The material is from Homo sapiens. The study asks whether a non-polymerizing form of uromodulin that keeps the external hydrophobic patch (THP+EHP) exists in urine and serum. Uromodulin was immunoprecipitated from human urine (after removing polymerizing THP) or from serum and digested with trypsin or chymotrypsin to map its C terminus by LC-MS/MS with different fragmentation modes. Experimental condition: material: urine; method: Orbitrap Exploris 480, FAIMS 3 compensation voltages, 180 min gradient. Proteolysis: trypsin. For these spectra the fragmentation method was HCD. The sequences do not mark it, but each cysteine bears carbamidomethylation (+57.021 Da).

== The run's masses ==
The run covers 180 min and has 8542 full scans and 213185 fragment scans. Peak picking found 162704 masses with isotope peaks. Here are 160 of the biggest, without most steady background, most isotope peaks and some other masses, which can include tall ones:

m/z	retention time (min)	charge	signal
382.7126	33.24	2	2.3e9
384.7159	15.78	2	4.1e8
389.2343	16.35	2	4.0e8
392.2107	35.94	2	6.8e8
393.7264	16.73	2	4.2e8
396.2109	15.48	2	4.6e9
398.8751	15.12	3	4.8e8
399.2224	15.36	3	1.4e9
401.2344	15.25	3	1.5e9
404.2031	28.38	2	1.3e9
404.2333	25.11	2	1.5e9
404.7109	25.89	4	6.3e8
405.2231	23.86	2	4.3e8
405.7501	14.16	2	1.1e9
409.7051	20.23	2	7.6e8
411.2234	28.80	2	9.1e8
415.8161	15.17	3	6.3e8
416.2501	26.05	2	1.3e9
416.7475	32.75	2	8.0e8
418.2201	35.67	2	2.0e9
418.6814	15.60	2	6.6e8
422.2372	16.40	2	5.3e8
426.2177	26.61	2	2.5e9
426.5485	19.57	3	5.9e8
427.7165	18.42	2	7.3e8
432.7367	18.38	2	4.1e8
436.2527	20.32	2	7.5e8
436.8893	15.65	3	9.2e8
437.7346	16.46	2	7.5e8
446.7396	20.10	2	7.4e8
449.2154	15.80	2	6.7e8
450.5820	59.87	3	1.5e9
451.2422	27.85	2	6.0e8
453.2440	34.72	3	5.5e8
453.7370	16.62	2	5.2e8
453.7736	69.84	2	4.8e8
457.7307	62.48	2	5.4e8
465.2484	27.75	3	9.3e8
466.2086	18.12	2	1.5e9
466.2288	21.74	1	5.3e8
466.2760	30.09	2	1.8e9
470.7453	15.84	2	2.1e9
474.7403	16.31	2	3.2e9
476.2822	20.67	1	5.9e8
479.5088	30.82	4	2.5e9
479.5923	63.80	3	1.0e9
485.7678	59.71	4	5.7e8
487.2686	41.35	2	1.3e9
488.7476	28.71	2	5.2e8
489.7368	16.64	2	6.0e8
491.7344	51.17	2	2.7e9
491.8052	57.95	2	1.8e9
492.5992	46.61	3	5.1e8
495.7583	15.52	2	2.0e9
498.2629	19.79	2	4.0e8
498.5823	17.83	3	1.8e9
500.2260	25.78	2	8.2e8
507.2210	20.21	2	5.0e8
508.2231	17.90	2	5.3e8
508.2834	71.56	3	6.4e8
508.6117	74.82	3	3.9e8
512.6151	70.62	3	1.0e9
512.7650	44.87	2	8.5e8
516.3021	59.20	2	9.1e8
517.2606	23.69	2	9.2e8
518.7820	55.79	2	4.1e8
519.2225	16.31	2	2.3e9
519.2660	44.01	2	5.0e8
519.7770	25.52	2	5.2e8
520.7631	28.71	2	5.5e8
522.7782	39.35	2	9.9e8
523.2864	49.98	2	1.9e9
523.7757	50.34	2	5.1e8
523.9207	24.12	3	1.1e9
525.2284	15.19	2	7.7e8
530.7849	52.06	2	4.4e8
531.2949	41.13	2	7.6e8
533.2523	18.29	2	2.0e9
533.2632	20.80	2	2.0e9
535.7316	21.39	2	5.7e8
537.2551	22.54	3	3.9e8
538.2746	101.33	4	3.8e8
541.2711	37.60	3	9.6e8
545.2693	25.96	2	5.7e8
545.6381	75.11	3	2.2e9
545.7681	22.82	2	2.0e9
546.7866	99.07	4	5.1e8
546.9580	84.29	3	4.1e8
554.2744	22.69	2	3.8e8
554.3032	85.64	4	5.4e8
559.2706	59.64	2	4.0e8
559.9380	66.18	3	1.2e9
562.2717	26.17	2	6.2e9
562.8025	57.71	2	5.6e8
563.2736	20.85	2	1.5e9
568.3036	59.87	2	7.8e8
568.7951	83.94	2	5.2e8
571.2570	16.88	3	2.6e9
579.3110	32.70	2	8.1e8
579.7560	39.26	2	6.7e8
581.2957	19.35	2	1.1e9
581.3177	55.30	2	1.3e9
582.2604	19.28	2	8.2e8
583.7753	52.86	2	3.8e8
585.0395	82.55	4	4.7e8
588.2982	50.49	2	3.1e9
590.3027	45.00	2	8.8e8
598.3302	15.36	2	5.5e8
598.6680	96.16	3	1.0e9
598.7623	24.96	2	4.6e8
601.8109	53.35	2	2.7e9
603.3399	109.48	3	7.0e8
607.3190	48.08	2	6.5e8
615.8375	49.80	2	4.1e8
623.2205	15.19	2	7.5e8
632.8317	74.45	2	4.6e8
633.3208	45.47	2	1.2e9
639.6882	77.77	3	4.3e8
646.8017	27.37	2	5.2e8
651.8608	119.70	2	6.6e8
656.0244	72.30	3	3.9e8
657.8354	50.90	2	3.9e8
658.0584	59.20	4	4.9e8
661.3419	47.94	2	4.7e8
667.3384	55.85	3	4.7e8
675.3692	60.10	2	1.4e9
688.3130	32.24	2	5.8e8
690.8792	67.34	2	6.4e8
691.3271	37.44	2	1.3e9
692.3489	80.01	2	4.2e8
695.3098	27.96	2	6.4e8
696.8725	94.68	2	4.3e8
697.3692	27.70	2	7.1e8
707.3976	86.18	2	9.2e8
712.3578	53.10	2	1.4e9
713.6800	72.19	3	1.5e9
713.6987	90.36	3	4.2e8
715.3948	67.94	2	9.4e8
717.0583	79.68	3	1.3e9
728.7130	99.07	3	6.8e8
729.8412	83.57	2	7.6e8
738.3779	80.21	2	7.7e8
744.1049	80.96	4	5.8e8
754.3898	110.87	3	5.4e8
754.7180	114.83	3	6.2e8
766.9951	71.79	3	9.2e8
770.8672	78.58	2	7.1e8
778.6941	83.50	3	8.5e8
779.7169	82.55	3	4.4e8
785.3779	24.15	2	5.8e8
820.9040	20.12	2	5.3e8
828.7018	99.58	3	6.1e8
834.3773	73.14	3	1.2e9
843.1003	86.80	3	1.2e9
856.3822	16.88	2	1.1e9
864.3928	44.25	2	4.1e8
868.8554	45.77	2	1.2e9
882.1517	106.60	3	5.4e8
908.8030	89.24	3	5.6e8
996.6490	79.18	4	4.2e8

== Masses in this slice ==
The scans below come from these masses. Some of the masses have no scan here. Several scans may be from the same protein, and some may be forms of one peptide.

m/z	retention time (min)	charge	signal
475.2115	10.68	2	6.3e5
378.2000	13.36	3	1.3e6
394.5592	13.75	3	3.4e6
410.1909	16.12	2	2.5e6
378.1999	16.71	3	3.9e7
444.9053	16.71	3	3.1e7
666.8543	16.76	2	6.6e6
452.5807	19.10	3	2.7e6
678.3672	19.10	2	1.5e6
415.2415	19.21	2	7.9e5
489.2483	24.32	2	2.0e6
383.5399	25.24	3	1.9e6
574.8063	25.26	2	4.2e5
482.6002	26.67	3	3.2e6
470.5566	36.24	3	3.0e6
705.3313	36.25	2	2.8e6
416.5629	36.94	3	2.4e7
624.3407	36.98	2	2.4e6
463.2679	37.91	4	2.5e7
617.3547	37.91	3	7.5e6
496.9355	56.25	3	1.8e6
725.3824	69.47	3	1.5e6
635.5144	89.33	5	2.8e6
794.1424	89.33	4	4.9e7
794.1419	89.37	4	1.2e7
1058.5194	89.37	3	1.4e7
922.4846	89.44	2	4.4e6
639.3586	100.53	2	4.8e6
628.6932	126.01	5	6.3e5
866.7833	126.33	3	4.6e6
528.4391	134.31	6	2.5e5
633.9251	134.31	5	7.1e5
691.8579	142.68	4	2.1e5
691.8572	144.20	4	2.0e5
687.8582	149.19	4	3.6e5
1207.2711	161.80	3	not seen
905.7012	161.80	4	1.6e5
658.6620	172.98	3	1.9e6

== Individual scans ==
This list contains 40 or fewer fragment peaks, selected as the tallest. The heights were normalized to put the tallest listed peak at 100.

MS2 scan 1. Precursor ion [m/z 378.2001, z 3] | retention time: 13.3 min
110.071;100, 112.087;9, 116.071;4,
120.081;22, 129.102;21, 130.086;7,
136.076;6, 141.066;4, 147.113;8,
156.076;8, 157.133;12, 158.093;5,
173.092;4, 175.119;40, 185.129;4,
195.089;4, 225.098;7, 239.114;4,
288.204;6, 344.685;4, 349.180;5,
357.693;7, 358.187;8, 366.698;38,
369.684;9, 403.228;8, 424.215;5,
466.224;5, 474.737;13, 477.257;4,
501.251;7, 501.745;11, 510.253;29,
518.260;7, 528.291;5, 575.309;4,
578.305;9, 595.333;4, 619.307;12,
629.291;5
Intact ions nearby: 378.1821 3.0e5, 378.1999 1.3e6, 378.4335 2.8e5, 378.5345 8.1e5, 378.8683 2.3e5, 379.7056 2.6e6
Assignments: 175.12 y1 +R; 595.33 y4 +TYR; 366.70 y5^2+ +H; 424.22 y6^2+ +D; 474.74 y7^2+ +T; 510.25 y8^2+ +A; 185.13 b2 +IA; 158.09 y1-NH3; 477.26 y3-NH3; 578.31 y4-NH3; 357.69 y5-H2O^2+; 358.19 y5-NH3^2+; 466.22 y7-NH3^2+; 501.25 y8-H2O^2+; 501.75 y8-NH3^2+; 157.13 a2; 173.09 internal-AT; 239.11 internal-HT; 110.07 immonium H; 112.09 immonium R-NH3; 136.08 immonium Y
Proposed sequence: IATDHTYRR
Confidence: 0.99
Also possible: none

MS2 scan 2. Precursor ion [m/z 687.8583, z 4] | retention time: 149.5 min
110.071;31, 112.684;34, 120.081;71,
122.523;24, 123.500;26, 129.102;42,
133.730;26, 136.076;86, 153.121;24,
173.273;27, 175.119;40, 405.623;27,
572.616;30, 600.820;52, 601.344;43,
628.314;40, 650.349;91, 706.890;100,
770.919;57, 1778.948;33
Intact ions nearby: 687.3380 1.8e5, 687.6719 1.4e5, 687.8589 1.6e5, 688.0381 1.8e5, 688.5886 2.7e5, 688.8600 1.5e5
Assignments: 175.12 y1 +R; 600.82 y11^2+; 650.35 y12^2+ +V; 706.89 y13^2+ +I; 770.92 y14^2+ +Q; 120.08 immonium F; 136.08 immonium Y
Proposed sequence: SATLMVYEDVVQIVSGFQGARPQPR
Confidence: 0.60
Also possible: other (prob. 0.40)

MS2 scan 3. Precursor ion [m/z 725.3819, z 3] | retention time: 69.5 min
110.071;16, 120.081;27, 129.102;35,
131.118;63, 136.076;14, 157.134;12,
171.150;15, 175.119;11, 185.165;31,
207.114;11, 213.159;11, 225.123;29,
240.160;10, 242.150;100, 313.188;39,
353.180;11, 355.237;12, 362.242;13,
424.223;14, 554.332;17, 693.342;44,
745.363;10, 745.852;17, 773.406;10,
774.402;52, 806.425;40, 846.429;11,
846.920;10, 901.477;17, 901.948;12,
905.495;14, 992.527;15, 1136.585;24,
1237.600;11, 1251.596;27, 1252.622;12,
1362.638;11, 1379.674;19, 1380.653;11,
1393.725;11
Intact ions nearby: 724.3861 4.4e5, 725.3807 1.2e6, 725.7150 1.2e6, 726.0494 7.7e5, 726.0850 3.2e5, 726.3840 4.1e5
Assignments: 362.24 y3 +KSK; 693.34 y6 +SED; 806.43 y7 +L; 905.50 y8 +V; 992.53 y9 +S; 1136.59 y11 +GS; 1251.60 y12 +N(+0.98); 1379.67 y13 +Q; 846.43 y16^2+ +ALQ; 242.15 b2 +LQ; 355.24 b3 +L; 554.33 b5 +QA; 129.10 y1-H2O; 1362.64 y13-NH3; 745.36 y14-H2O^2+; 745.85 y14-NH3^2+; 901.95 y17-NH3^2+; 225.12 b2-NH3; 1252.62 b12-NH3; 185.17 internal-VL-CO; 213.16 internal-VL; 313.19 internal-LQA
Proposed sequence: LQLQALQQN(+0.98)GSSVLSEDKSK
Confidence: 0.98
Also possible: none

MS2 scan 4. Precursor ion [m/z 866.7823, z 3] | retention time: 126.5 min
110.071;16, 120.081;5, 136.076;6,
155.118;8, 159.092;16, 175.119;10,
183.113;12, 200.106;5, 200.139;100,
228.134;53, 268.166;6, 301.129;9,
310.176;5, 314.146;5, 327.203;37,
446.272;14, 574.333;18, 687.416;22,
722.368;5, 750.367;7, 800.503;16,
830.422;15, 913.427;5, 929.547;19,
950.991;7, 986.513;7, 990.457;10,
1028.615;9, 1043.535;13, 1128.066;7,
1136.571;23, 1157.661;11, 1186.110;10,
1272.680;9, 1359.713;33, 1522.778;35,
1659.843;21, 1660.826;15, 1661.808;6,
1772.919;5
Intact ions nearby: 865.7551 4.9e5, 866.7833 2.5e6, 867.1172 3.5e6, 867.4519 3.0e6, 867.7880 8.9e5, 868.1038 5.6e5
Assignments: 175.12 y1 +R; 446.27 y4 +GLT; 574.33 y5 +Q; 687.42 y6 +I; 800.50 y7 +I; 929.55 y8 +E; 1028.62 y9 +V; 1157.66 y10 +E; 1272.68 y11 +D; 1359.71 y12 +S; 1522.78 y13 +Y; 1659.84 y14 +H; 830.42 y14^2+; 1772.92 y15 +L; 950.99 y17^2+ +GA; 986.51 y18^2+ +A; 1043.54 y19^2+ +N; 1136.57 y20^2+ +W; 1186.11 y21^2+ +V; 228.13 b2 +NL; 327.20 b3 +V; 1128.07 y20-NH3^2+; 310.18 b3-NH3; 200.14 a2; 301.13 internal-WN; 314.15 internal-NAGA; 110.07 immonium H; 136.08 immonium Y; 159.09 immonium W
Proposed sequence: NLVWNAGALHYSDEVEIIQGLTR
Confidence: 0.99
Also possible: none

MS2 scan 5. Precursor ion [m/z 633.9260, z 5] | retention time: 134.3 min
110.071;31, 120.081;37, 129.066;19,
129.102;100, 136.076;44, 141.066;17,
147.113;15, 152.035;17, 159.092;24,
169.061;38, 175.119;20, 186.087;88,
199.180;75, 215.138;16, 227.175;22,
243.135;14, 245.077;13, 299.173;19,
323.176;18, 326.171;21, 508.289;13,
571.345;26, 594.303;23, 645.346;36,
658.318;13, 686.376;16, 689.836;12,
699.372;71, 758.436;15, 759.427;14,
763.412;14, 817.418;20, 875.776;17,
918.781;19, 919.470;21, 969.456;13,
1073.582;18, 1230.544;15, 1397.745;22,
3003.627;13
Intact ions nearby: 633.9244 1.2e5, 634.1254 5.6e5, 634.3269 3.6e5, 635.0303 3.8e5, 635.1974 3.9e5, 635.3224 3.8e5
Assignments: 175.12 y1 +R; 508.29 y4 +AYV; 645.35 y5 +H; 323.18 y5^2+; 758.44 y6 +L; 594.30 y9^2+ +YEH; 1397.75 y11 +PL; 699.37 y11^2+; 763.41 y12^2+ +K; 875.78 y21^3+; 918.78 y22^3+ +E; 186.09 b2 +GQ; 299.17 b3 +L; 169.06 b2-NH3; 199.18 internal-LI-CO; 215.14 internal-IE-CO; 227.18 internal-LI; 243.14 internal-IE; 245.08 internal-ED; 110.07 immonium H; 120.08 immonium F; 136.08 immonium Y
Proposed sequence: GQLIEDVEHTFEEIKPLYEHLHAYVR
Confidence: 0.90
Also possible: none

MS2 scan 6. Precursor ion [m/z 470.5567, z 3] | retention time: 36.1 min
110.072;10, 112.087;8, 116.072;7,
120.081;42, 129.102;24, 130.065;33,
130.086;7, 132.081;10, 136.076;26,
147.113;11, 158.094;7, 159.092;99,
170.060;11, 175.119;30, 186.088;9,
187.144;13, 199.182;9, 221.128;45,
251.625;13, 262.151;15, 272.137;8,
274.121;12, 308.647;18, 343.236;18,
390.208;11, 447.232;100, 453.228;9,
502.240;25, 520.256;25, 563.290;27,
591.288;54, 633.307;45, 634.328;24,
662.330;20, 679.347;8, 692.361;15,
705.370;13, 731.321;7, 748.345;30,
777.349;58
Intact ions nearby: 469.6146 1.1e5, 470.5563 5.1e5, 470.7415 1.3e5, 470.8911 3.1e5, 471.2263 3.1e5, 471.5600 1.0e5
Assignments: 175.12 y1 +R; 262.15 y2 +S; 390.21 y3 +Q; 447.23 y4 +G; 633.31 y5 +W; 748.35 y6 +D; 272.14 b2 +RN(+0.98); 520.26 b4 +FT; 591.29 b5 +A; 662.33 b6 +A; 777.35 b7 +D; 158.09 y1-NH3; 308.65 y5-NH3^2+; 731.32 y6-NH3; 502.24 b4-H2O; 251.63 b4-H2O^2+; 634.33 a6; 186.09 internal-GQ; 112.09 immonium R-NH3; 120.08 immonium F; 159.09 immonium W
Proposed sequence: RN(+0.98)FTAADWGQSR
Confidence: 0.90
Also possible: none

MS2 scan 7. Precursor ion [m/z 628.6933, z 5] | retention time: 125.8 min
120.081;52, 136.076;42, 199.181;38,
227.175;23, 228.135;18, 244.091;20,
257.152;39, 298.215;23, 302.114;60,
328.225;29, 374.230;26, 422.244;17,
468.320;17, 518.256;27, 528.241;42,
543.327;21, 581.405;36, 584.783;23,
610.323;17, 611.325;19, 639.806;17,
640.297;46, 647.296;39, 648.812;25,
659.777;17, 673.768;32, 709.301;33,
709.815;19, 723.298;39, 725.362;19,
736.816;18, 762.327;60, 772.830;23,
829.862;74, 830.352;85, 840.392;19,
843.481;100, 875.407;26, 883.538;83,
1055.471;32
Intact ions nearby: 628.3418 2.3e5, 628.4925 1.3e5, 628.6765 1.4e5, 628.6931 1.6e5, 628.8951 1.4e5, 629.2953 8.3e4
Assignments: nothing assigned
Proposed sequence: unknown

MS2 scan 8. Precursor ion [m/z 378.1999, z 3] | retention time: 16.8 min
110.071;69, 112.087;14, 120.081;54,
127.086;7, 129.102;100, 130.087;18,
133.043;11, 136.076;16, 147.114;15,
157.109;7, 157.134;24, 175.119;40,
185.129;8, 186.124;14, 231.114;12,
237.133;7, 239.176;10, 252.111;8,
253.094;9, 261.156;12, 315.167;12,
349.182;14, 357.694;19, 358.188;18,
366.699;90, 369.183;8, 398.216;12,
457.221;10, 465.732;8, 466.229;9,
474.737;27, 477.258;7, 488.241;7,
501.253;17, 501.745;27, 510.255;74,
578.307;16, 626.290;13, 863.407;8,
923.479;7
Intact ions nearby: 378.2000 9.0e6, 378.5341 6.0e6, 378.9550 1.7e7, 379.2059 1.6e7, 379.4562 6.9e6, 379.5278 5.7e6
The same precursor as scan 1, but 3 min later. Recurring here: that scan's b2, y1, y5^2+, y7^2+ and y8^2+.
Assignments: 175.12 y1 +R; 366.70 y5^2+; 474.74 y7^2+ +TD; 510.26 y8^2+ +A; 185.13 b2 +IA; 157.11 y1-H2O; 477.26 y3-NH3; 578.31 y4-NH3; 357.69 y5-H2O^2+; 358.19 y5-NH3^2+; 465.73 y7-H2O^2+; 466.23 y7-NH3^2+; 501.25 y8-H2O^2+; 501.75 y8-NH3^2+; 157.13 a2; 253.09 internal-DH; 110.07 immonium H; 112.09 immonium R-NH3; 136.08 immonium Y
Proposed sequence: IATDHTYRR
Confidence: 0.98
Also possible: none

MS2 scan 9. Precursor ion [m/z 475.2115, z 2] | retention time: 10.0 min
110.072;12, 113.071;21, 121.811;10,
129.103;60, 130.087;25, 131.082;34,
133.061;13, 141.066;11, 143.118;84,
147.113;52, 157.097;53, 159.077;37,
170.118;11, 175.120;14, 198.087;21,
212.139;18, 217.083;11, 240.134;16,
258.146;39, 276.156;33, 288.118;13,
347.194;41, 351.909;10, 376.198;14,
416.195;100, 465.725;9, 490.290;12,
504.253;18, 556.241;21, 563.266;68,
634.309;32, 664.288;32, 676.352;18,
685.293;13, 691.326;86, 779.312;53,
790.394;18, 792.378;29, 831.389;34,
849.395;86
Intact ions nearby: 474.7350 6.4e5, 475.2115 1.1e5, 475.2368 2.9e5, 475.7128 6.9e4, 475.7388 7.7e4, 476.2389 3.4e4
Assignments: 175.12 y1 +R; 376.20 y4 +GGS; 504.25 y5 +Q; 664.29 y6 +C; 779.31 y7 +D; 143.12 a2; 258.15 a3
Proposed sequence: GIDCQGGSR
Confidence: 0.90
Also possible: none

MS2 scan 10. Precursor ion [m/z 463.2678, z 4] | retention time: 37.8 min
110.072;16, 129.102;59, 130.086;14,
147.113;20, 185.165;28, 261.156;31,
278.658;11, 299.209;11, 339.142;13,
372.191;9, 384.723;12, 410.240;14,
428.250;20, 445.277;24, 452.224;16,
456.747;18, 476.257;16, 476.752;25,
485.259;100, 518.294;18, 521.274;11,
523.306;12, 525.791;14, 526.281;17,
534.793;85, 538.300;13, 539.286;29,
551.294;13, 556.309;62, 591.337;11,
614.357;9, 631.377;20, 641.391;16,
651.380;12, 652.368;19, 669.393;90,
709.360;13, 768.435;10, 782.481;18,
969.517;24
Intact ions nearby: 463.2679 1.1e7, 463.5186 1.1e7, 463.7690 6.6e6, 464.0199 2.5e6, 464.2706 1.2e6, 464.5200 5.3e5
Assignments: 147.11 y1 +K; 261.16 y2 +N; 518.29 y4 +KE; 631.38 y5 +L; 768.44 y6 +H; 384.72 y6^2+; 456.75 y8^2+ +GS; 969.52 y9 +G; 485.26 y9^2+; 534.79 y10^2+ +V; 591.34 y11^2+ +L; 299.21 b3 +KGL; 428.25 b4 +E; 556.31 b5 +Q; 278.66 b5^2+; 669.39 b6 +L; 782.48 b7 +L; 129.10 y1-H2O; 130.09 y1-NH3; 372.19 y3-H2O; 614.36 y5-NH3; 476.26 y9-H2O^2+; 525.79 y10-H2O^2+; 526.28 y10-NH3^2+; 410.24 b4-H2O; 538.30 b5-H2O; 539.29 b5-NH3; 651.38 b6-H2O; 652.37 b6-NH3; 339.14 internal-GGSH; 110.07 immonium H
Proposed sequence: KGLEQLLVGGSHLKENK
Confidence: 0.99
Also possible: none

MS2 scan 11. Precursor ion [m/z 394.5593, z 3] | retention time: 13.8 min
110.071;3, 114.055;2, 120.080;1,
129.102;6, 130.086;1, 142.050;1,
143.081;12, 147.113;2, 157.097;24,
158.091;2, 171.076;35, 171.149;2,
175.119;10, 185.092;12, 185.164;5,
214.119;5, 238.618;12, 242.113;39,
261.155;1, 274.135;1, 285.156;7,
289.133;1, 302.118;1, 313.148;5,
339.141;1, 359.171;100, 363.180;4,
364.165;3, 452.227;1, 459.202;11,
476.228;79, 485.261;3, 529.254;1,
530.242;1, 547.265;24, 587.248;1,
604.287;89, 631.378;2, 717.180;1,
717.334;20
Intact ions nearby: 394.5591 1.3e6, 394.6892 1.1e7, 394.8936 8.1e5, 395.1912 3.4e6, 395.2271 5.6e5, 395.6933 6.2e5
Compared with scan 10, this peptide measures about 668.39 Da lighter. Recurring here: that scan's y1, y2, y5 and y9^2+.
Assignments: 147.11 y1 +K; 261.16 y2 +N; 631.38 y5 +LKE; 485.26 y9^2+; 129.10 y1-H2O; 130.09 y1-NH3; 185.16 a2; 110.07 immonium H
Proposed sequence: LVGGSHLKENK
Confidence: 0.70
Also possible: other (prob. 0.30)

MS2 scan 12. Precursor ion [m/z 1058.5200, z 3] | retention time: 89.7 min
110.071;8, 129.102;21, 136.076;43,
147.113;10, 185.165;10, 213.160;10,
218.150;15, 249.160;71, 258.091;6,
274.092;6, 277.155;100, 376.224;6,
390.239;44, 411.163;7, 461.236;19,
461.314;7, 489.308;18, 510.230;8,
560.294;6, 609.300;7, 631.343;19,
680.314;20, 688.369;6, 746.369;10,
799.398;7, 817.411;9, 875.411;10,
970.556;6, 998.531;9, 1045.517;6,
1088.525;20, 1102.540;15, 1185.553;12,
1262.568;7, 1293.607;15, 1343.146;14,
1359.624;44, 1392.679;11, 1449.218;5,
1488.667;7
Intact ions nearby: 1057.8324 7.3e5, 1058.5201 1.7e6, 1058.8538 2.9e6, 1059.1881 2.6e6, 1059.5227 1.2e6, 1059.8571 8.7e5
Assignments: 147.11 y1 +K; 218.15 y2 +A; 461.24 y4 +NE; 631.34 y6 +AV; 746.37 y7 +D; 875.41 y8 +E; 1045.52 y10 +GL; 1102.54 y11 +G; 1262.57 y12 +C; 1359.62 y13 +P; 680.31 y13^2+; 1488.67 y14 +E; 1088.53 y20^2+; 1185.55 y22^2+ +GH; 277.16 b2 +YL; 390.24 b3 +I; 489.31 b4 +V; 998.53 b9; 129.10 y1-H2O; 249.16 a2; 461.31 a4; 185.17 internal-IV-CO; 213.16 internal-IV; 258.09 internal-PC; 411.16 internal-TDGH; 688.37 internal-PLEGYK; 110.07 immonium H; 136.08 immonium Y
Proposed sequence: YLIVVTDGHPLEGYKEPCGGLEDAVNEAK
Confidence: 0.99
Also possible: none

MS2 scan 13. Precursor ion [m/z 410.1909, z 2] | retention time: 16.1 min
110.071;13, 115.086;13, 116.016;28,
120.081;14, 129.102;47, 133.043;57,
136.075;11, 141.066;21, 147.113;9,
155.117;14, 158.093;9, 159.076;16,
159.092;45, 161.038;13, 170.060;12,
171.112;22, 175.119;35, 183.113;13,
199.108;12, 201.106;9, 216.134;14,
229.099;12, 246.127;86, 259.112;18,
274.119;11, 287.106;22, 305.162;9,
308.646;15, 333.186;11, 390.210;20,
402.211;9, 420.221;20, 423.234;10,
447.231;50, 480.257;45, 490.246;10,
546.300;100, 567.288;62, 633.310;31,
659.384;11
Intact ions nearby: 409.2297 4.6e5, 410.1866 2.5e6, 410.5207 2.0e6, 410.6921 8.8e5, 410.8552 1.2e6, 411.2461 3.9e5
Relative to scan 6, this peptide measures about 590.28 Da lighter. Shared peaks include that scan's y1, y3, y4 and y5.
Assignments: 175.12 y1 +R; 390.21 y3 +QS; 447.23 y4 +G; 633.31 y5 +W; 158.09 y1-NH3; 308.65 y5-NH3^2+; 159.08 a2; 159.09 immonium W
Proposed sequence: ADWGQSR
Confidence: 0.95
Also possible: none

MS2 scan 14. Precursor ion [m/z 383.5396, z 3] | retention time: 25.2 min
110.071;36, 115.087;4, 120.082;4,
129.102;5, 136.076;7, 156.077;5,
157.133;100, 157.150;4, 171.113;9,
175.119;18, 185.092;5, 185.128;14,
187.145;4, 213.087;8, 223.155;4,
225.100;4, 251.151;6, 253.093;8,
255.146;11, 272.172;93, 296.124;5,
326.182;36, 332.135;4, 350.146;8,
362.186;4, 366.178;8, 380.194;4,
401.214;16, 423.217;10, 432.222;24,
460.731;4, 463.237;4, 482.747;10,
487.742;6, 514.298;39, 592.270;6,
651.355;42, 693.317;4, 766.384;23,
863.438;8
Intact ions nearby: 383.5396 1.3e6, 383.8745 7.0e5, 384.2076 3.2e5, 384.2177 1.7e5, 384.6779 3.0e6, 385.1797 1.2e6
Assignments: 175.12 y1 +R; 272.17 y2 +P; 401.21 y3 +E; 514.30 y4 +L; 651.36 y5 +H; 326.18 y5^2+; 766.38 y6 +D; 863.44 y7 +P; 432.22 y7^2+; 482.75 y8^2+ +T; 185.13 b2 +AI; 255.15 y2-NH3; 423.22 y7-H2O^2+; 157.13 a2; 185.09 internal-PD-CO; 213.09 internal-PD; 223.16 internal-HL-CO; 225.10 internal-DH-CO; 251.15 internal-HL; 253.09 internal-DH; 350.15 internal-PDH; 366.18 internal-DHL; 380.19 internal-HLE; 592.27 internal-PDHLE; 110.07 immonium H
Proposed sequence: AITPDHLEPR
Confidence: 0.99
Also possible: none

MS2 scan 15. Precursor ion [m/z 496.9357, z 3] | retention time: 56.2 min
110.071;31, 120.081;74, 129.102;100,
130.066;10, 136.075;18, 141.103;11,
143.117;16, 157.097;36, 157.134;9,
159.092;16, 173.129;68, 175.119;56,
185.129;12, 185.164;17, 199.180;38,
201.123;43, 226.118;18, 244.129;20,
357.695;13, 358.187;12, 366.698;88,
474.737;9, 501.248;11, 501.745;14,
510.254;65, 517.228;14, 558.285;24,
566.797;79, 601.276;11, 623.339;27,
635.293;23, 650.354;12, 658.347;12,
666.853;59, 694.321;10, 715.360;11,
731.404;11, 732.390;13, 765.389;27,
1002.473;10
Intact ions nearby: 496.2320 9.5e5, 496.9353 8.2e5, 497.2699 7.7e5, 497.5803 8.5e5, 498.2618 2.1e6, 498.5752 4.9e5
Compared with scan 1, the neutral mass is about 356.21 Da heavier. The peaks in common include scan 1's y1, y5^2+, y7^2+ and y8^2+.
Assignments: 175.12 y1 +R; 732.39 y5; 366.70 y5^2+; 474.74 y7^2+ +TD; 510.25 y8^2+ +A; 566.80 y9^2+ +I; 623.34 y10^2+ +I; 666.85 y11^2+ +S; 157.10 b1 +(+43.01)-L; 244.13 b2 +S; 715.36 y5-NH3; 357.70 y5-H2O^2+; 358.19 y5-NH3^2+; 1002.47 y8-NH3; 501.25 y8-H2O^2+; 501.75 y8-NH3^2+; 558.29 y9-NH3^2+; 658.35 y11-NH3^2+; 226.12 b2-H2O; 129.10 a1; 157.13 internal-IA-CO; 173.13 internal-SI-CO; 185.13 internal-IA; 201.12 internal-SI; 110.07 immonium H; 136.08 immonium Y
Proposed sequence: (+43.01)-LSIIATDHTYRR
Confidence: 0.90
Also possible: none

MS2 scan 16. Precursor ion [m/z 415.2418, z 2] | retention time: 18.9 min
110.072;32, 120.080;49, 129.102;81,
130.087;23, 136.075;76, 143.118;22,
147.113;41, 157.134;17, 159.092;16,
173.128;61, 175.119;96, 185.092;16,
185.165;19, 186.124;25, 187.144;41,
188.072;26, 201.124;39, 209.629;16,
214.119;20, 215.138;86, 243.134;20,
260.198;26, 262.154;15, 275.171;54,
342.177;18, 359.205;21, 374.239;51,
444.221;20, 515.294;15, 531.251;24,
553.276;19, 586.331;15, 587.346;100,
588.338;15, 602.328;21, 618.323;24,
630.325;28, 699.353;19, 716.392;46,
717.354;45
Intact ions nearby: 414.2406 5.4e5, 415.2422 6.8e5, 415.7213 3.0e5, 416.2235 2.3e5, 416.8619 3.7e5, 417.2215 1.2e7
Assignments: 147.11 y1 +K; 275.17 y3 +GA; 374.24 y4 +V; 587.35 y6 +NV; 716.39 y7 +E; 243.13 b2 +LE; 129.10 y1-H2O; 130.09 y1-NH3; 201.12 y2-NH3; 215.14 a2
Proposed sequence: LENVVGAK
Confidence: 0.99
Also possible: none

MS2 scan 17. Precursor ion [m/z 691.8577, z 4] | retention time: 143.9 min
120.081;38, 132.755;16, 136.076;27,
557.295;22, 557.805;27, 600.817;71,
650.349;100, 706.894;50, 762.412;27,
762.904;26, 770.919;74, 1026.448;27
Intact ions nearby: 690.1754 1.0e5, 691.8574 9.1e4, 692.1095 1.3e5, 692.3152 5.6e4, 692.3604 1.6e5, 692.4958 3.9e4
Assignments: 557.30 y10^2+; 600.82 y11^2+ +S; 650.35 y12^2+ +V; 706.89 y13^2+ +I; 770.92 y14^2+ +Q; 1026.45 b9; 762.41 y14-NH3^2+; 120.08 immonium F; 136.08 immonium Y
Proposed sequence: SATLM(+15.99)VYEDVVQIVSGFQGARPQPR
Confidence: 0.90
Also possible: none

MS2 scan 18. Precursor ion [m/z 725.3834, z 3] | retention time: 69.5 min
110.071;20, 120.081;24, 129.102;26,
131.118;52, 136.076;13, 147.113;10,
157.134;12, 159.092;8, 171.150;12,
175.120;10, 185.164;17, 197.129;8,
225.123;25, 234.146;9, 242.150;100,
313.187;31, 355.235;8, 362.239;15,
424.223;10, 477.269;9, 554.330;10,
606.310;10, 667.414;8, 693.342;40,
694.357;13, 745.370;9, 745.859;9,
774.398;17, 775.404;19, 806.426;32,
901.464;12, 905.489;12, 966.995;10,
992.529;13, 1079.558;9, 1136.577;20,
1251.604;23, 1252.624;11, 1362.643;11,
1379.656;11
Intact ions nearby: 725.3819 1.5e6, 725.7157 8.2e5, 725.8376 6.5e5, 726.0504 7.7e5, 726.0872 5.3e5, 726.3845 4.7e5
Same precursor as scan 3 and at about the same time. The peaks in common include scan 3's y3, y6, y7, y8, y9, y11, y12 and y13.
Assignments: 147.11 y1 +K; 234.15 y2 +S; 362.24 y3 +K; 477.27 y4 +D; 606.31 y5 +E; 693.34 y6 +S; 806.43 y7 +L; 905.49 y8 +V; 992.53 y9 +S; 1079.56 y10 +S; 1136.58 y11 +G; 1251.60 y12 +N(+0.98); 1379.66 y13 +Q; 967.00 y18^2+; 242.15 b2 +LQ; 355.24 b3 +L; 554.33 b5 +QA; 667.41 b6 +L; 129.10 y1-H2O; 1362.64 y13-NH3; 745.37 y14-H2O^2+; 745.86 y14-NH3^2+; 225.12 b2-NH3; 1252.62 b12-NH3; 313.19 internal-LQA
Proposed sequence: LQLQALQQN(+0.98)GSSVLSEDKSK
Confidence: 0.99
Also possible: none

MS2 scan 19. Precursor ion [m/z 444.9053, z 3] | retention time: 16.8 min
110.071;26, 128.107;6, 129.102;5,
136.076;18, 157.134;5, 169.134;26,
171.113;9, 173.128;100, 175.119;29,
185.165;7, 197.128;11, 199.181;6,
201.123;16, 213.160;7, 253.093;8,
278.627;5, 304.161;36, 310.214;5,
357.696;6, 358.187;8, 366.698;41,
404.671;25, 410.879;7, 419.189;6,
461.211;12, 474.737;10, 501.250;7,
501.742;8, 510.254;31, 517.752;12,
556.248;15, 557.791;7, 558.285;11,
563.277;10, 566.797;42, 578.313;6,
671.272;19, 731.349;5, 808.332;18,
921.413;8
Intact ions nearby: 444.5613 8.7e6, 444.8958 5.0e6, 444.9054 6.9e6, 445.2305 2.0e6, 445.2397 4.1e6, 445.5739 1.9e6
Compared with scan 1, the neutral mass is about 200.12 Da heavier. The peaks in common include scan 1's y1, y5^2+, y7^2+ and y8^2+.
Assignments: 175.12 y1 +R; 366.70 y5^2+; 474.74 y7^2+ +TD; 510.25 y8^2+ +A; 566.80 y9^2+ +I; 201.12 b2 +SI; 357.70 y5-H2O^2+; 358.19 y5-NH3^2+; 501.25 y8-H2O^2+; 557.79 y9-H2O^2+; 558.29 y9-NH3^2+; 173.13 a2; 253.09 internal-DH; 110.07 immonium H; 136.08 immonium Y
Proposed sequence: SIIATDHTYRR
Confidence: 0.99
Also possible: none

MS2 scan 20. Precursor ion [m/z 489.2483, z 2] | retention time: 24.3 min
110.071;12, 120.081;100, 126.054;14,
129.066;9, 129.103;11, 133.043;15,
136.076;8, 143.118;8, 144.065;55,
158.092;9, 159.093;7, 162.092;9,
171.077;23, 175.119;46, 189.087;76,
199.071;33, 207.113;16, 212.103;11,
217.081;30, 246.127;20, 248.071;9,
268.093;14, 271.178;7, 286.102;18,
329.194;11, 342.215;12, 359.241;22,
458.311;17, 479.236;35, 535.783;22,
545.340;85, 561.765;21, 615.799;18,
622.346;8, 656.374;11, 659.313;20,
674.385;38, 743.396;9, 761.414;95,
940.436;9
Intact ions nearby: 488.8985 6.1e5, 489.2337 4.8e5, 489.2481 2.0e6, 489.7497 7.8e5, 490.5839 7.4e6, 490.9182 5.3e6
Assignments: 175.12 y1 +R; 359.24 y3 +AL; 458.31 y4 +V; 545.34 y5 +S; 674.39 y6 +E; 761.41 y7 +S; 217.08 b2 +DT; 158.09 y1-NH3; 271.18 y2-NH3; 342.22 y3-NH3; 656.37 y6-H2O; 743.40 y7-H2O; 199.07 b2-H2O; 286.10 b3-H2O; 189.09 a2
Proposed sequence: DTSESVALR
Confidence: 0.99
Also possible: none

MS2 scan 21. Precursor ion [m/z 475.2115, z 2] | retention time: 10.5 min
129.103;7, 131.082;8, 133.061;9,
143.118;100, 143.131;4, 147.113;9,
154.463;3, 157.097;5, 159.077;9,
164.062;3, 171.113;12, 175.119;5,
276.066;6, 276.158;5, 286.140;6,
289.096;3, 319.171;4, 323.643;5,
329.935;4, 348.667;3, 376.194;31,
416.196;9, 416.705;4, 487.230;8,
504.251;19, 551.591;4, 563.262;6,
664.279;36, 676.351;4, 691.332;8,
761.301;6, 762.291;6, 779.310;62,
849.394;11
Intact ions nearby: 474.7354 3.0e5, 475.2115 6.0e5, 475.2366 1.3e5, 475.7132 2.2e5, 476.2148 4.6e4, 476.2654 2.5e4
Same precursor as scan 9. Recurring here: scan 9's y1, y4, y5, y6 and y7.
Assignments: 175.12 y1 +R; 319.17 y3 +GS; 376.19 y4 +G; 504.25 y5 +Q; 664.28 y6 +C; 779.31 y7 +D; 171.11 b2 +GI; 286.14 b3 +D; 487.23 y5-NH3; 323.64 y6-H2O^2+; 761.30 y7-H2O; 762.29 y7-NH3; 143.12 a2; 276.07 internal-DC; 289.10 internal-CQ
Proposed sequence: GIDCQGGSR
Confidence: 0.99
Also possible: none

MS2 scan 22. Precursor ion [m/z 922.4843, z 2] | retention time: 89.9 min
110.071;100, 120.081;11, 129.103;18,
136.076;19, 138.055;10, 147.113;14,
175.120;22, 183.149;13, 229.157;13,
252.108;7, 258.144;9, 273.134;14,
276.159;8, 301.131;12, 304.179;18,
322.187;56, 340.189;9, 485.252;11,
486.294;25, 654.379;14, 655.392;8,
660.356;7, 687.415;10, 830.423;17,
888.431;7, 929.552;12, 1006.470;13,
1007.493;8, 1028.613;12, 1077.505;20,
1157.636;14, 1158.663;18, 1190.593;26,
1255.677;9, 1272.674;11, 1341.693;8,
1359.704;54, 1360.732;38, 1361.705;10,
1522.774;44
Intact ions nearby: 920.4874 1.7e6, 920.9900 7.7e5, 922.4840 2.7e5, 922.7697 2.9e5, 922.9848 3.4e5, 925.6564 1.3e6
Against scan 4, the neutral mass is about 754.37 Da lighter. The peaks in common include scan 4's y6, y8, y9, y10, y11, y12, y13 and y14^2+.
Assignments: 175.12 y1 +R; 687.42 y6; 929.55 y8 +EI; 1028.61 y9 +V; 1157.64 y10 +E; 1272.67 y11 +D; 1359.70 y12 +S; 1522.77 y13 +Y; 830.42 y14^2+ +H; 322.19 b3 +ALH; 485.25 b4 +Y; 1341.69 y12-H2O; 304.18 b3-H2O; 273.13 internal-HY-CO; 301.13 internal-HY; 110.07 immonium H; 136.08 immonium Y
Proposed sequence: ALHYSDEVEIIQGLTR
Confidence: 0.99
Also possible: none

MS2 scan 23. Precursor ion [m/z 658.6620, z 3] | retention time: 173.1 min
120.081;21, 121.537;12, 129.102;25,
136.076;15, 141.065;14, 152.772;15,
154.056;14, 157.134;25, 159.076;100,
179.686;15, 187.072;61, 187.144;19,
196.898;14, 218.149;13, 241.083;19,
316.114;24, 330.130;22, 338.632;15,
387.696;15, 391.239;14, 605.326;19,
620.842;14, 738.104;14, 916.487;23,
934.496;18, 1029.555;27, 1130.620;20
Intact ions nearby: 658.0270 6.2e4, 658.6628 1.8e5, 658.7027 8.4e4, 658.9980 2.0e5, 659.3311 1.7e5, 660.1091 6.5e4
Assignments: 391.24 y3 +MIK; 605.33 y5 +VD; 934.50 y8 +DTI; 1130.62 y10 +T(-18.01)I; 187.07 b2 +DA; 316.11 b3 +E; 129.10 y1-H2O; 916.49 y8-H2O; 1029.56 y9-H2O; 620.84 y11-H2O^2+; 159.08 a2; 330.13 internal-AEE
Proposed sequence: DAEEAISQT(-18.01)IDTIVDMIK
Confidence: 0.15
Also possible: DAEEAISQTIDT(-18.01)IVDMIK (prob. 0.10); DAEEAISQTID(-18.01)TIVDMIK (prob. 0.05); other (prob. 0.70)
The site of the modification is ambiguous.

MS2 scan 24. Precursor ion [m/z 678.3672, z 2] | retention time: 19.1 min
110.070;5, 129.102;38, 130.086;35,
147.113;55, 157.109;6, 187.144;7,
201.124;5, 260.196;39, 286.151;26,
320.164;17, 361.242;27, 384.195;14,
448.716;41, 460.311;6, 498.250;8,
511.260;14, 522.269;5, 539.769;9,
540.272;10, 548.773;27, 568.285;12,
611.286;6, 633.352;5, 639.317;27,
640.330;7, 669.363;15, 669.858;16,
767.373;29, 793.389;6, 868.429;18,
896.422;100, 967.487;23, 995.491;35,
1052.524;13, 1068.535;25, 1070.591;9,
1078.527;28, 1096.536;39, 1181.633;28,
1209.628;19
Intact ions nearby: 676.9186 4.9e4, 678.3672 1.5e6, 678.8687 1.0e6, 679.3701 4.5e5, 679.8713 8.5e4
Assignments: 147.11 y1 +K; 260.20 y2 +L; 361.24 y3 +T; 460.31 y4 +V; 1070.59 y11; 286.15 b2 +RE; 511.26 b5 +PGA; 568.29 b6 +G; 639.32 b7 +A; 320.16 b7^2+; 767.37 b8 +Q; 384.20 b8^2+; 896.42 b9 +E; 448.72 b9^2+; 995.49 b10 +V; 498.25 b10^2+; 1096.54 b11 +T; 548.77 b11^2+; 1209.63 b12 +L; 129.10 y1-H2O; 130.09 y1-NH3; 1078.53 b11-H2O; 539.77 b11-H2O^2+; 868.43 a9; 1181.63 a12; 669.36 precursor-H2O^2+; 669.86 precursor-NH3^2+; 201.12 internal-VT; 540.27 b11-H2O^2+ iso1
Proposed sequence: REPGAGAQEVTLK
Confidence: 0.99
Also possible: none

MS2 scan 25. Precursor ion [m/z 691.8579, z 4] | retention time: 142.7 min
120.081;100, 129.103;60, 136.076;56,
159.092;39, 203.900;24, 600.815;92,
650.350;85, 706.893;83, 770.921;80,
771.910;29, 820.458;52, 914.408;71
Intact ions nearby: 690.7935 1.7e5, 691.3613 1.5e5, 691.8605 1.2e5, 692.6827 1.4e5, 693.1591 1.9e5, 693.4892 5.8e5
Same precursor as scan 17. Recurring here: that scan's y11^2+, y12^2+, y13^2+ and y14^2+.
Assignments: 600.82 y11^2+; 650.35 y12^2+ +V; 706.89 y13^2+ +I; 770.92 y14^2+ +Q; 820.46 y15^2+ +V; 120.08 immonium F; 136.08 immonium Y
Proposed sequence: SATLM(+15.99)VYEDVVQIVSGFQGARPQPR
Confidence: 0.60
Also possible: other (prob. 0.40)

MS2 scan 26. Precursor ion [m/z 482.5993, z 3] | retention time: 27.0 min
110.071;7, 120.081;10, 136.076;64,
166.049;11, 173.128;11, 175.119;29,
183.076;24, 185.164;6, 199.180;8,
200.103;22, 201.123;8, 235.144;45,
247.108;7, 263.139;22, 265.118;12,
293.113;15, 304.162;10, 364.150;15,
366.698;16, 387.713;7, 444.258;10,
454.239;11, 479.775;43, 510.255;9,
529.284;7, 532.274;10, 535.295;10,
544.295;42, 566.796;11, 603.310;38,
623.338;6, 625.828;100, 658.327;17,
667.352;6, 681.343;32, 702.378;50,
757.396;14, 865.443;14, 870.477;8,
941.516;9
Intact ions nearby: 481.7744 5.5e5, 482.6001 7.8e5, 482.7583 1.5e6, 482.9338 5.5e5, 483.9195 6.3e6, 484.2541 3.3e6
Relative to scan 15, this peptide measures about 43.01 Da lighter. Shared peaks include that scan's y1, y5^2+, y8^2+, y9^2+ and y10^2+. Moved by the same mass: scan 15's b2 to 201.12.
Assignments: 175.12 y1 +R; 366.70 y5^2+; 510.26 y8^2+ +ATD; 566.80 y9^2+ +I; 623.34 y10^2+ +I; 201.12 b2 +LS; 173.13 a2; 110.07 immonium H; 136.08 immonium Y
Proposed sequence: LSIIATDHTYRR
Confidence: 0.90
Also possible: none

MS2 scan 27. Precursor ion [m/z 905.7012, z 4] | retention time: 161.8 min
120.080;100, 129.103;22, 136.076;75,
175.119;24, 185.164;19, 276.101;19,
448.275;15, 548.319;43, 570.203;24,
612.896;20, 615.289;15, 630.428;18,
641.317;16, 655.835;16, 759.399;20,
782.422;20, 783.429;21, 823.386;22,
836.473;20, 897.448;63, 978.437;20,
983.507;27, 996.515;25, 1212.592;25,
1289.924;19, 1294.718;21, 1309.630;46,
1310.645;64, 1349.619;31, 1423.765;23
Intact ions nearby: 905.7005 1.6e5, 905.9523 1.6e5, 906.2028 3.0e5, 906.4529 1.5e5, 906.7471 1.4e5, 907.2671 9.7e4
Assignments: 175.12 y1 +R; 548.32 y4 +PYL; 782.42 y6 +SF; 897.45 y7 +D; 996.52 y8 +V; 1212.59 y10 +SE; 120.08 immonium F; 136.08 immonium Y
Proposed sequence: ALRLPEN(+0.98)TSYSDLTAFLTAASSPSEVDSFPYLR
Confidence: 0.85
Also possible: other (prob. 0.15)

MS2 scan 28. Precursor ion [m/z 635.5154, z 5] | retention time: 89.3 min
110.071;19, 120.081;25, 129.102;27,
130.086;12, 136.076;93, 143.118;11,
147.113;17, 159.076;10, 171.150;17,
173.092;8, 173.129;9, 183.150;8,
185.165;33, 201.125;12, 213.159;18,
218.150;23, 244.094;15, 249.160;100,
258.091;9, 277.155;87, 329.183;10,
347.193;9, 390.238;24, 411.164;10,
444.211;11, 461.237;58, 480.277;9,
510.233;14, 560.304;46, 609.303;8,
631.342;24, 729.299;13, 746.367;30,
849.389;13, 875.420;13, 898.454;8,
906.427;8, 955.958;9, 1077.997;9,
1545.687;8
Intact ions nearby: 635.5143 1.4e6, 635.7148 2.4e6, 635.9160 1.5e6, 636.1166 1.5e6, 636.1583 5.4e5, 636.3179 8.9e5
Same neutral mass as scan 12, in a different charge state and at about the same time. Shared peaks include that scan's b2, b3, y1, y2, y4, y6, y7 and y8.
Assignments: 147.11 y1 +K; 218.15 y2 +A; 347.19 y3 +E; 461.24 y4 +N; 560.30 y5 +V; 631.34 y6 +A; 746.37 y7 +D; 875.42 y8 +E; 277.16 b2 +YL; 390.24 b3 +I; 129.10 y1-H2O; 130.09 y1-NH3; 201.13 y2-NH3; 329.18 y3-H2O; 444.21 y4-NH3; 249.16 a2; 185.17 internal-IV-CO; 213.16 internal-IV; 244.09 internal-NE; 258.09 internal-PC; 411.16 internal-TDGH; 110.07 immonium H; 136.08 immonium Y
Proposed sequence: YLIVVTDGHPLEGYKEPCGGLEDAVNEAK
Confidence: 0.90
Also possible: none

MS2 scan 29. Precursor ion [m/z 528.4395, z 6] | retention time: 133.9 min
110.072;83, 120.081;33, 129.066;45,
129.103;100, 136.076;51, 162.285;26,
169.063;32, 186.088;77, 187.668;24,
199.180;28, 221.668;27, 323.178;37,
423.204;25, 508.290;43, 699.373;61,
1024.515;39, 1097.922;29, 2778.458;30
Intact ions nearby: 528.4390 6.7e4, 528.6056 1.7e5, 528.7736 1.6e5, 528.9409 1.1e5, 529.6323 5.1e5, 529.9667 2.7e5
The same neutral mass as scan 5, in a different charge state and at about the same time. The peaks in common include that scan's b2, y4, y5^2+ and y11^2+.
Assignments: 508.29 y4; 323.18 y5^2+ +H; 699.37 y11^2+; 186.09 b2 +GQ; 169.06 b2-NH3; 110.07 immonium H; 120.08 immonium F; 136.08 immonium Y
Proposed sequence: GQLIEDVEHTFEEIKPLYEHLHAYVR
Confidence: 0.60
Also possible: other (prob. 0.40)

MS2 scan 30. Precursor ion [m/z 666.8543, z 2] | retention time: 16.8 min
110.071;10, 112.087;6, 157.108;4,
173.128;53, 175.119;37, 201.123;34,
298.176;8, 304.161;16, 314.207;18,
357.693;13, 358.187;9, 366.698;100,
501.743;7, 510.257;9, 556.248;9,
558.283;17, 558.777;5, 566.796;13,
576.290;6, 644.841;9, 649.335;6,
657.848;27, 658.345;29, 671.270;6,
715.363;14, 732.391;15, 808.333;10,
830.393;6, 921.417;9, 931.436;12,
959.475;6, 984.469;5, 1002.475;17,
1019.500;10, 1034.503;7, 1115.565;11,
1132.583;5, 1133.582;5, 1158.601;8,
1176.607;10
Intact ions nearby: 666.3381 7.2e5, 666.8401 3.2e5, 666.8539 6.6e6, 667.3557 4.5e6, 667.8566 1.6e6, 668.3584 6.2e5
Same neutral mass as scan 19, at another charge and at about the same time. Shared peaks include that scan's b2, y1, y5^2+, y8^2+ and y9^2+.
Assignments: 175.12 y1 +R; 732.39 y5; 366.70 y5^2+; 1019.50 y8 +ATD; 510.26 y8^2+; 1132.58 y9 +I; 566.80 y9^2+; 201.12 b2 +SI; 314.21 b3 +I; 501.74 b9^2+; 157.11 y1-H2O; 715.36 y5-NH3; 357.69 y5-H2O^2+; 358.19 y5-NH3^2+; 830.39 y6-NH3; 931.44 y7-NH3; 1115.57 y9-NH3; 558.28 y9-NH3^2+; 984.47 b9-H2O; 173.13 a2; 657.85 precursor-H2O^2+; 658.35 precursor-NH3^2+; 110.07 immonium H; 112.09 immonium R-NH3; 1133.58 y9 iso1
Proposed sequence: SIIATDHTYRR
Confidence: 0.99
Also possible: none

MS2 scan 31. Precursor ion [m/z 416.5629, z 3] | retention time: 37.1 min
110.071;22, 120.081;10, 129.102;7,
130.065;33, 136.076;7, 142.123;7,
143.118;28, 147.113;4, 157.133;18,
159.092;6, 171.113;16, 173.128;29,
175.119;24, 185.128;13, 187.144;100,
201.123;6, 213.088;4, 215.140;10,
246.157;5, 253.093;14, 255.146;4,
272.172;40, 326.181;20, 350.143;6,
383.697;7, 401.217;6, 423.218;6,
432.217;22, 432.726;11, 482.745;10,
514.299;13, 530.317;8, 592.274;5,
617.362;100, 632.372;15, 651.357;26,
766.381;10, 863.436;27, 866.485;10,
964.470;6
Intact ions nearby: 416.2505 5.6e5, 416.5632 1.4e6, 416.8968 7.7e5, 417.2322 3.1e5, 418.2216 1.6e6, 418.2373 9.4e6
Compared with scan 14, this peptide measures about 99.07 Da heavier. The peaks in common include scan 14's y3, y4, y5, y5^2+, y6, y7, y7^2+ and y8^2+.
Assignments: 175.12 y1 +R; 272.17 y2 +P; 401.22 y3 +E; 514.30 y4 +L; 651.36 y5 +H; 326.18 y5^2+; 766.38 y6 +D; 383.70 y6^2+; 863.44 y7 +P; 432.22 y7^2+; 482.75 y8^2+ +T; 171.11 b2 +VA; 255.15 y2-NH3; 423.22 y7-H2O^2+; 143.12 a2; 157.13 internal-AI-CO; 185.13 internal-AI; 187.14 internal-IT-CO; 213.09 internal-PD; 215.14 internal-IT; 253.09 internal-DH; 592.27 internal-PDHLE; 110.07 immonium H
Proposed sequence: VAITPDHLEPR
Confidence: 0.99
Also possible: none

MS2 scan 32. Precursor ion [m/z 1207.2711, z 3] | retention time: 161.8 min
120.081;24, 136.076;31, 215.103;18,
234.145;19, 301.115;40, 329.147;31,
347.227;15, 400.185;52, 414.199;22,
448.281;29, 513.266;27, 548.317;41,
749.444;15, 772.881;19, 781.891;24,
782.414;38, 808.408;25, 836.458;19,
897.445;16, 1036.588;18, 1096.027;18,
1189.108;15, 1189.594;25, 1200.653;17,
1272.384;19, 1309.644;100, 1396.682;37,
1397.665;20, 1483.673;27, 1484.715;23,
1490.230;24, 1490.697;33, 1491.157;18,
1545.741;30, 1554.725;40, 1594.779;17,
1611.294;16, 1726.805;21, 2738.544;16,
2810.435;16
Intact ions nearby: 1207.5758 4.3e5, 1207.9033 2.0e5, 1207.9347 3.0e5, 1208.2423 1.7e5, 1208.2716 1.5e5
Assignments: 548.32 y4; 782.41 y6 +SF; 897.45 y7 +D; 1309.64 y11; 1396.68 y12 +S; 1554.73 y14 +AS; 1726.81 y16 +TA; 772.88 b14-NH3^2+; 808.41 b15-NH3^2+; 120.08 immonium F; 136.08 immonium Y
Proposed sequence: ALRLPENTSYSDLTAFLTAASSPSEVDSFPYLR selected as M+1
Confidence: 0.60
Also possible: other (prob. 0.40)

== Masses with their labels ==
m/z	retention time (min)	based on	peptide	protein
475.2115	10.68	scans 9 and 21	GIDCQGGSR	INHBC
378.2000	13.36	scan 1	IATDHTYRR	COL6A1
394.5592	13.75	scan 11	LVGGSHLKENK (uncertain)	COL6A1, if the peptide is right
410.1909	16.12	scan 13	ADWGQSR	COL6A1
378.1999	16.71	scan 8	IATDHTYRR	COL6A1
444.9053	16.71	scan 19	SIIATDHTYRR	COL6A1
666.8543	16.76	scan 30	SIIATDHTYRR	COL6A1
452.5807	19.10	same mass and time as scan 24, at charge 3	REPGAGAQEVTLK	FAM171A1
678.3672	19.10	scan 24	REPGAGAQEVTLK	FAM171A1
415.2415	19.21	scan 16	LENVVGAK	ACE2
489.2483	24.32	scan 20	DTSESVALR	COL6A1
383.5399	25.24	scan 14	AITPDHLEPR	COL6A1
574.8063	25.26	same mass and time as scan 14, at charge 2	AITPDHLEPR	COL6A1
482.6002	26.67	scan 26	LSIIATDHTYRR	COL6A1
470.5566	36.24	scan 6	RN(+0.98)FTAADWGQSR	COL6A1
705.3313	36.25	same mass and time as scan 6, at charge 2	RN(+0.98)FTAADWGQSR	COL6A1
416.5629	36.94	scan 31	VAITPDHLEPR	COL6A1
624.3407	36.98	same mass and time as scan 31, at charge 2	VAITPDHLEPR	COL6A1
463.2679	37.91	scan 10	KGLEQLLVGGSHLKENK	COL6A1
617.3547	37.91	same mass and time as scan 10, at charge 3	KGLEQLLVGGSHLKENK	COL6A1
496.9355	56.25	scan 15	(+43.01)-LSIIATDHTYRR	COL6A1
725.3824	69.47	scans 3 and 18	LQLQALQQN(+0.98)GSSVLSEDKSK	ACE2
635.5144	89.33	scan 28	YLIVVTDGHPLEGYKEPCGGLEDAVNEAK	COL6A1
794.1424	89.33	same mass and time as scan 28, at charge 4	YLIVVTDGHPLEGYKEPCGGLEDAVNEAK	COL6A1
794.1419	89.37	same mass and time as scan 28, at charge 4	YLIVVTDGHPLEGYKEPCGGLEDAVNEAK	COL6A1
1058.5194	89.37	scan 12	YLIVVTDGHPLEGYKEPCGGLEDAVNEAK	COL6A1
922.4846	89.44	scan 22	ALHYSDEVEIIQGLTR	COL6A1
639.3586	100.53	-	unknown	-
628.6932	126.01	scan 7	unknown	-
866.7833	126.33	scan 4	NLVWNAGALHYSDEVEIIQGLTR	COL6A1
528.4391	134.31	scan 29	GQLIEDVEHTFEEIKPLYEHLHAYVR (uncertain)	ACE2, if the peptide is right
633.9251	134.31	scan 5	GQLIEDVEHTFEEIKPLYEHLHAYVR	ACE2
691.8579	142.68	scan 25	SATLM(+15.99)VYEDVVQIVSGFQGARPQPR (uncertain)	FAM171A1, if the peptide is right
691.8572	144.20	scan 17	SATLM(+15.99)VYEDVVQIVSGFQGARPQPR	FAM171A1
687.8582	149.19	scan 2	SATLMVYEDVVQIVSGFQGARPQPR (uncertain)	FAM171A1, if the peptide is right
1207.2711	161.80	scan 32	ALRLPENTSYSDLTAFLTAASSPSEVDSFPYLR selected as M+1 (uncertain)	FAM171A1, if the peptide is right
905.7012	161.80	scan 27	ALRLPEN(+0.98)TSYSDLTAFLTAASSPSEVDSFPYLR	FAM171A1
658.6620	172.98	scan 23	DAEEAISQT(-18.01)IDTIVDMIK (only a guess)	COL6A1, if the peptide is right

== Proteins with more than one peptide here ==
- Scans 1, 4, 6, 8, 10, 12, 13, 14, 15, 19, 20, 22, 26, 28, 30 and 31: 12 peptides of Collagen alpha-1(VI) chain (COL6A1, P12109). These scans cover residues 43-51, 83-105, 135-180 and 189-222 of its 1028 residues. Scans 11 and 23 may belong here too.
- Scans 3, 5, 16 and 18: 3 peptides of Angiotensin-converting enzyme 2 (ACE2, Q9BYF1). These scans cover residues 95-114, 220-245 and 570-577 of its 805 residues. Scan 29 may belong here too.
- Scans 17, 24 and 27: 3 peptides of Protein FAM171A1 (FAM171A1, Q5VUB5). These scans cover residues 25-37, 122-146 and 153-185 of its 890 residues. Scans 2, 25 and 32 may belong here too.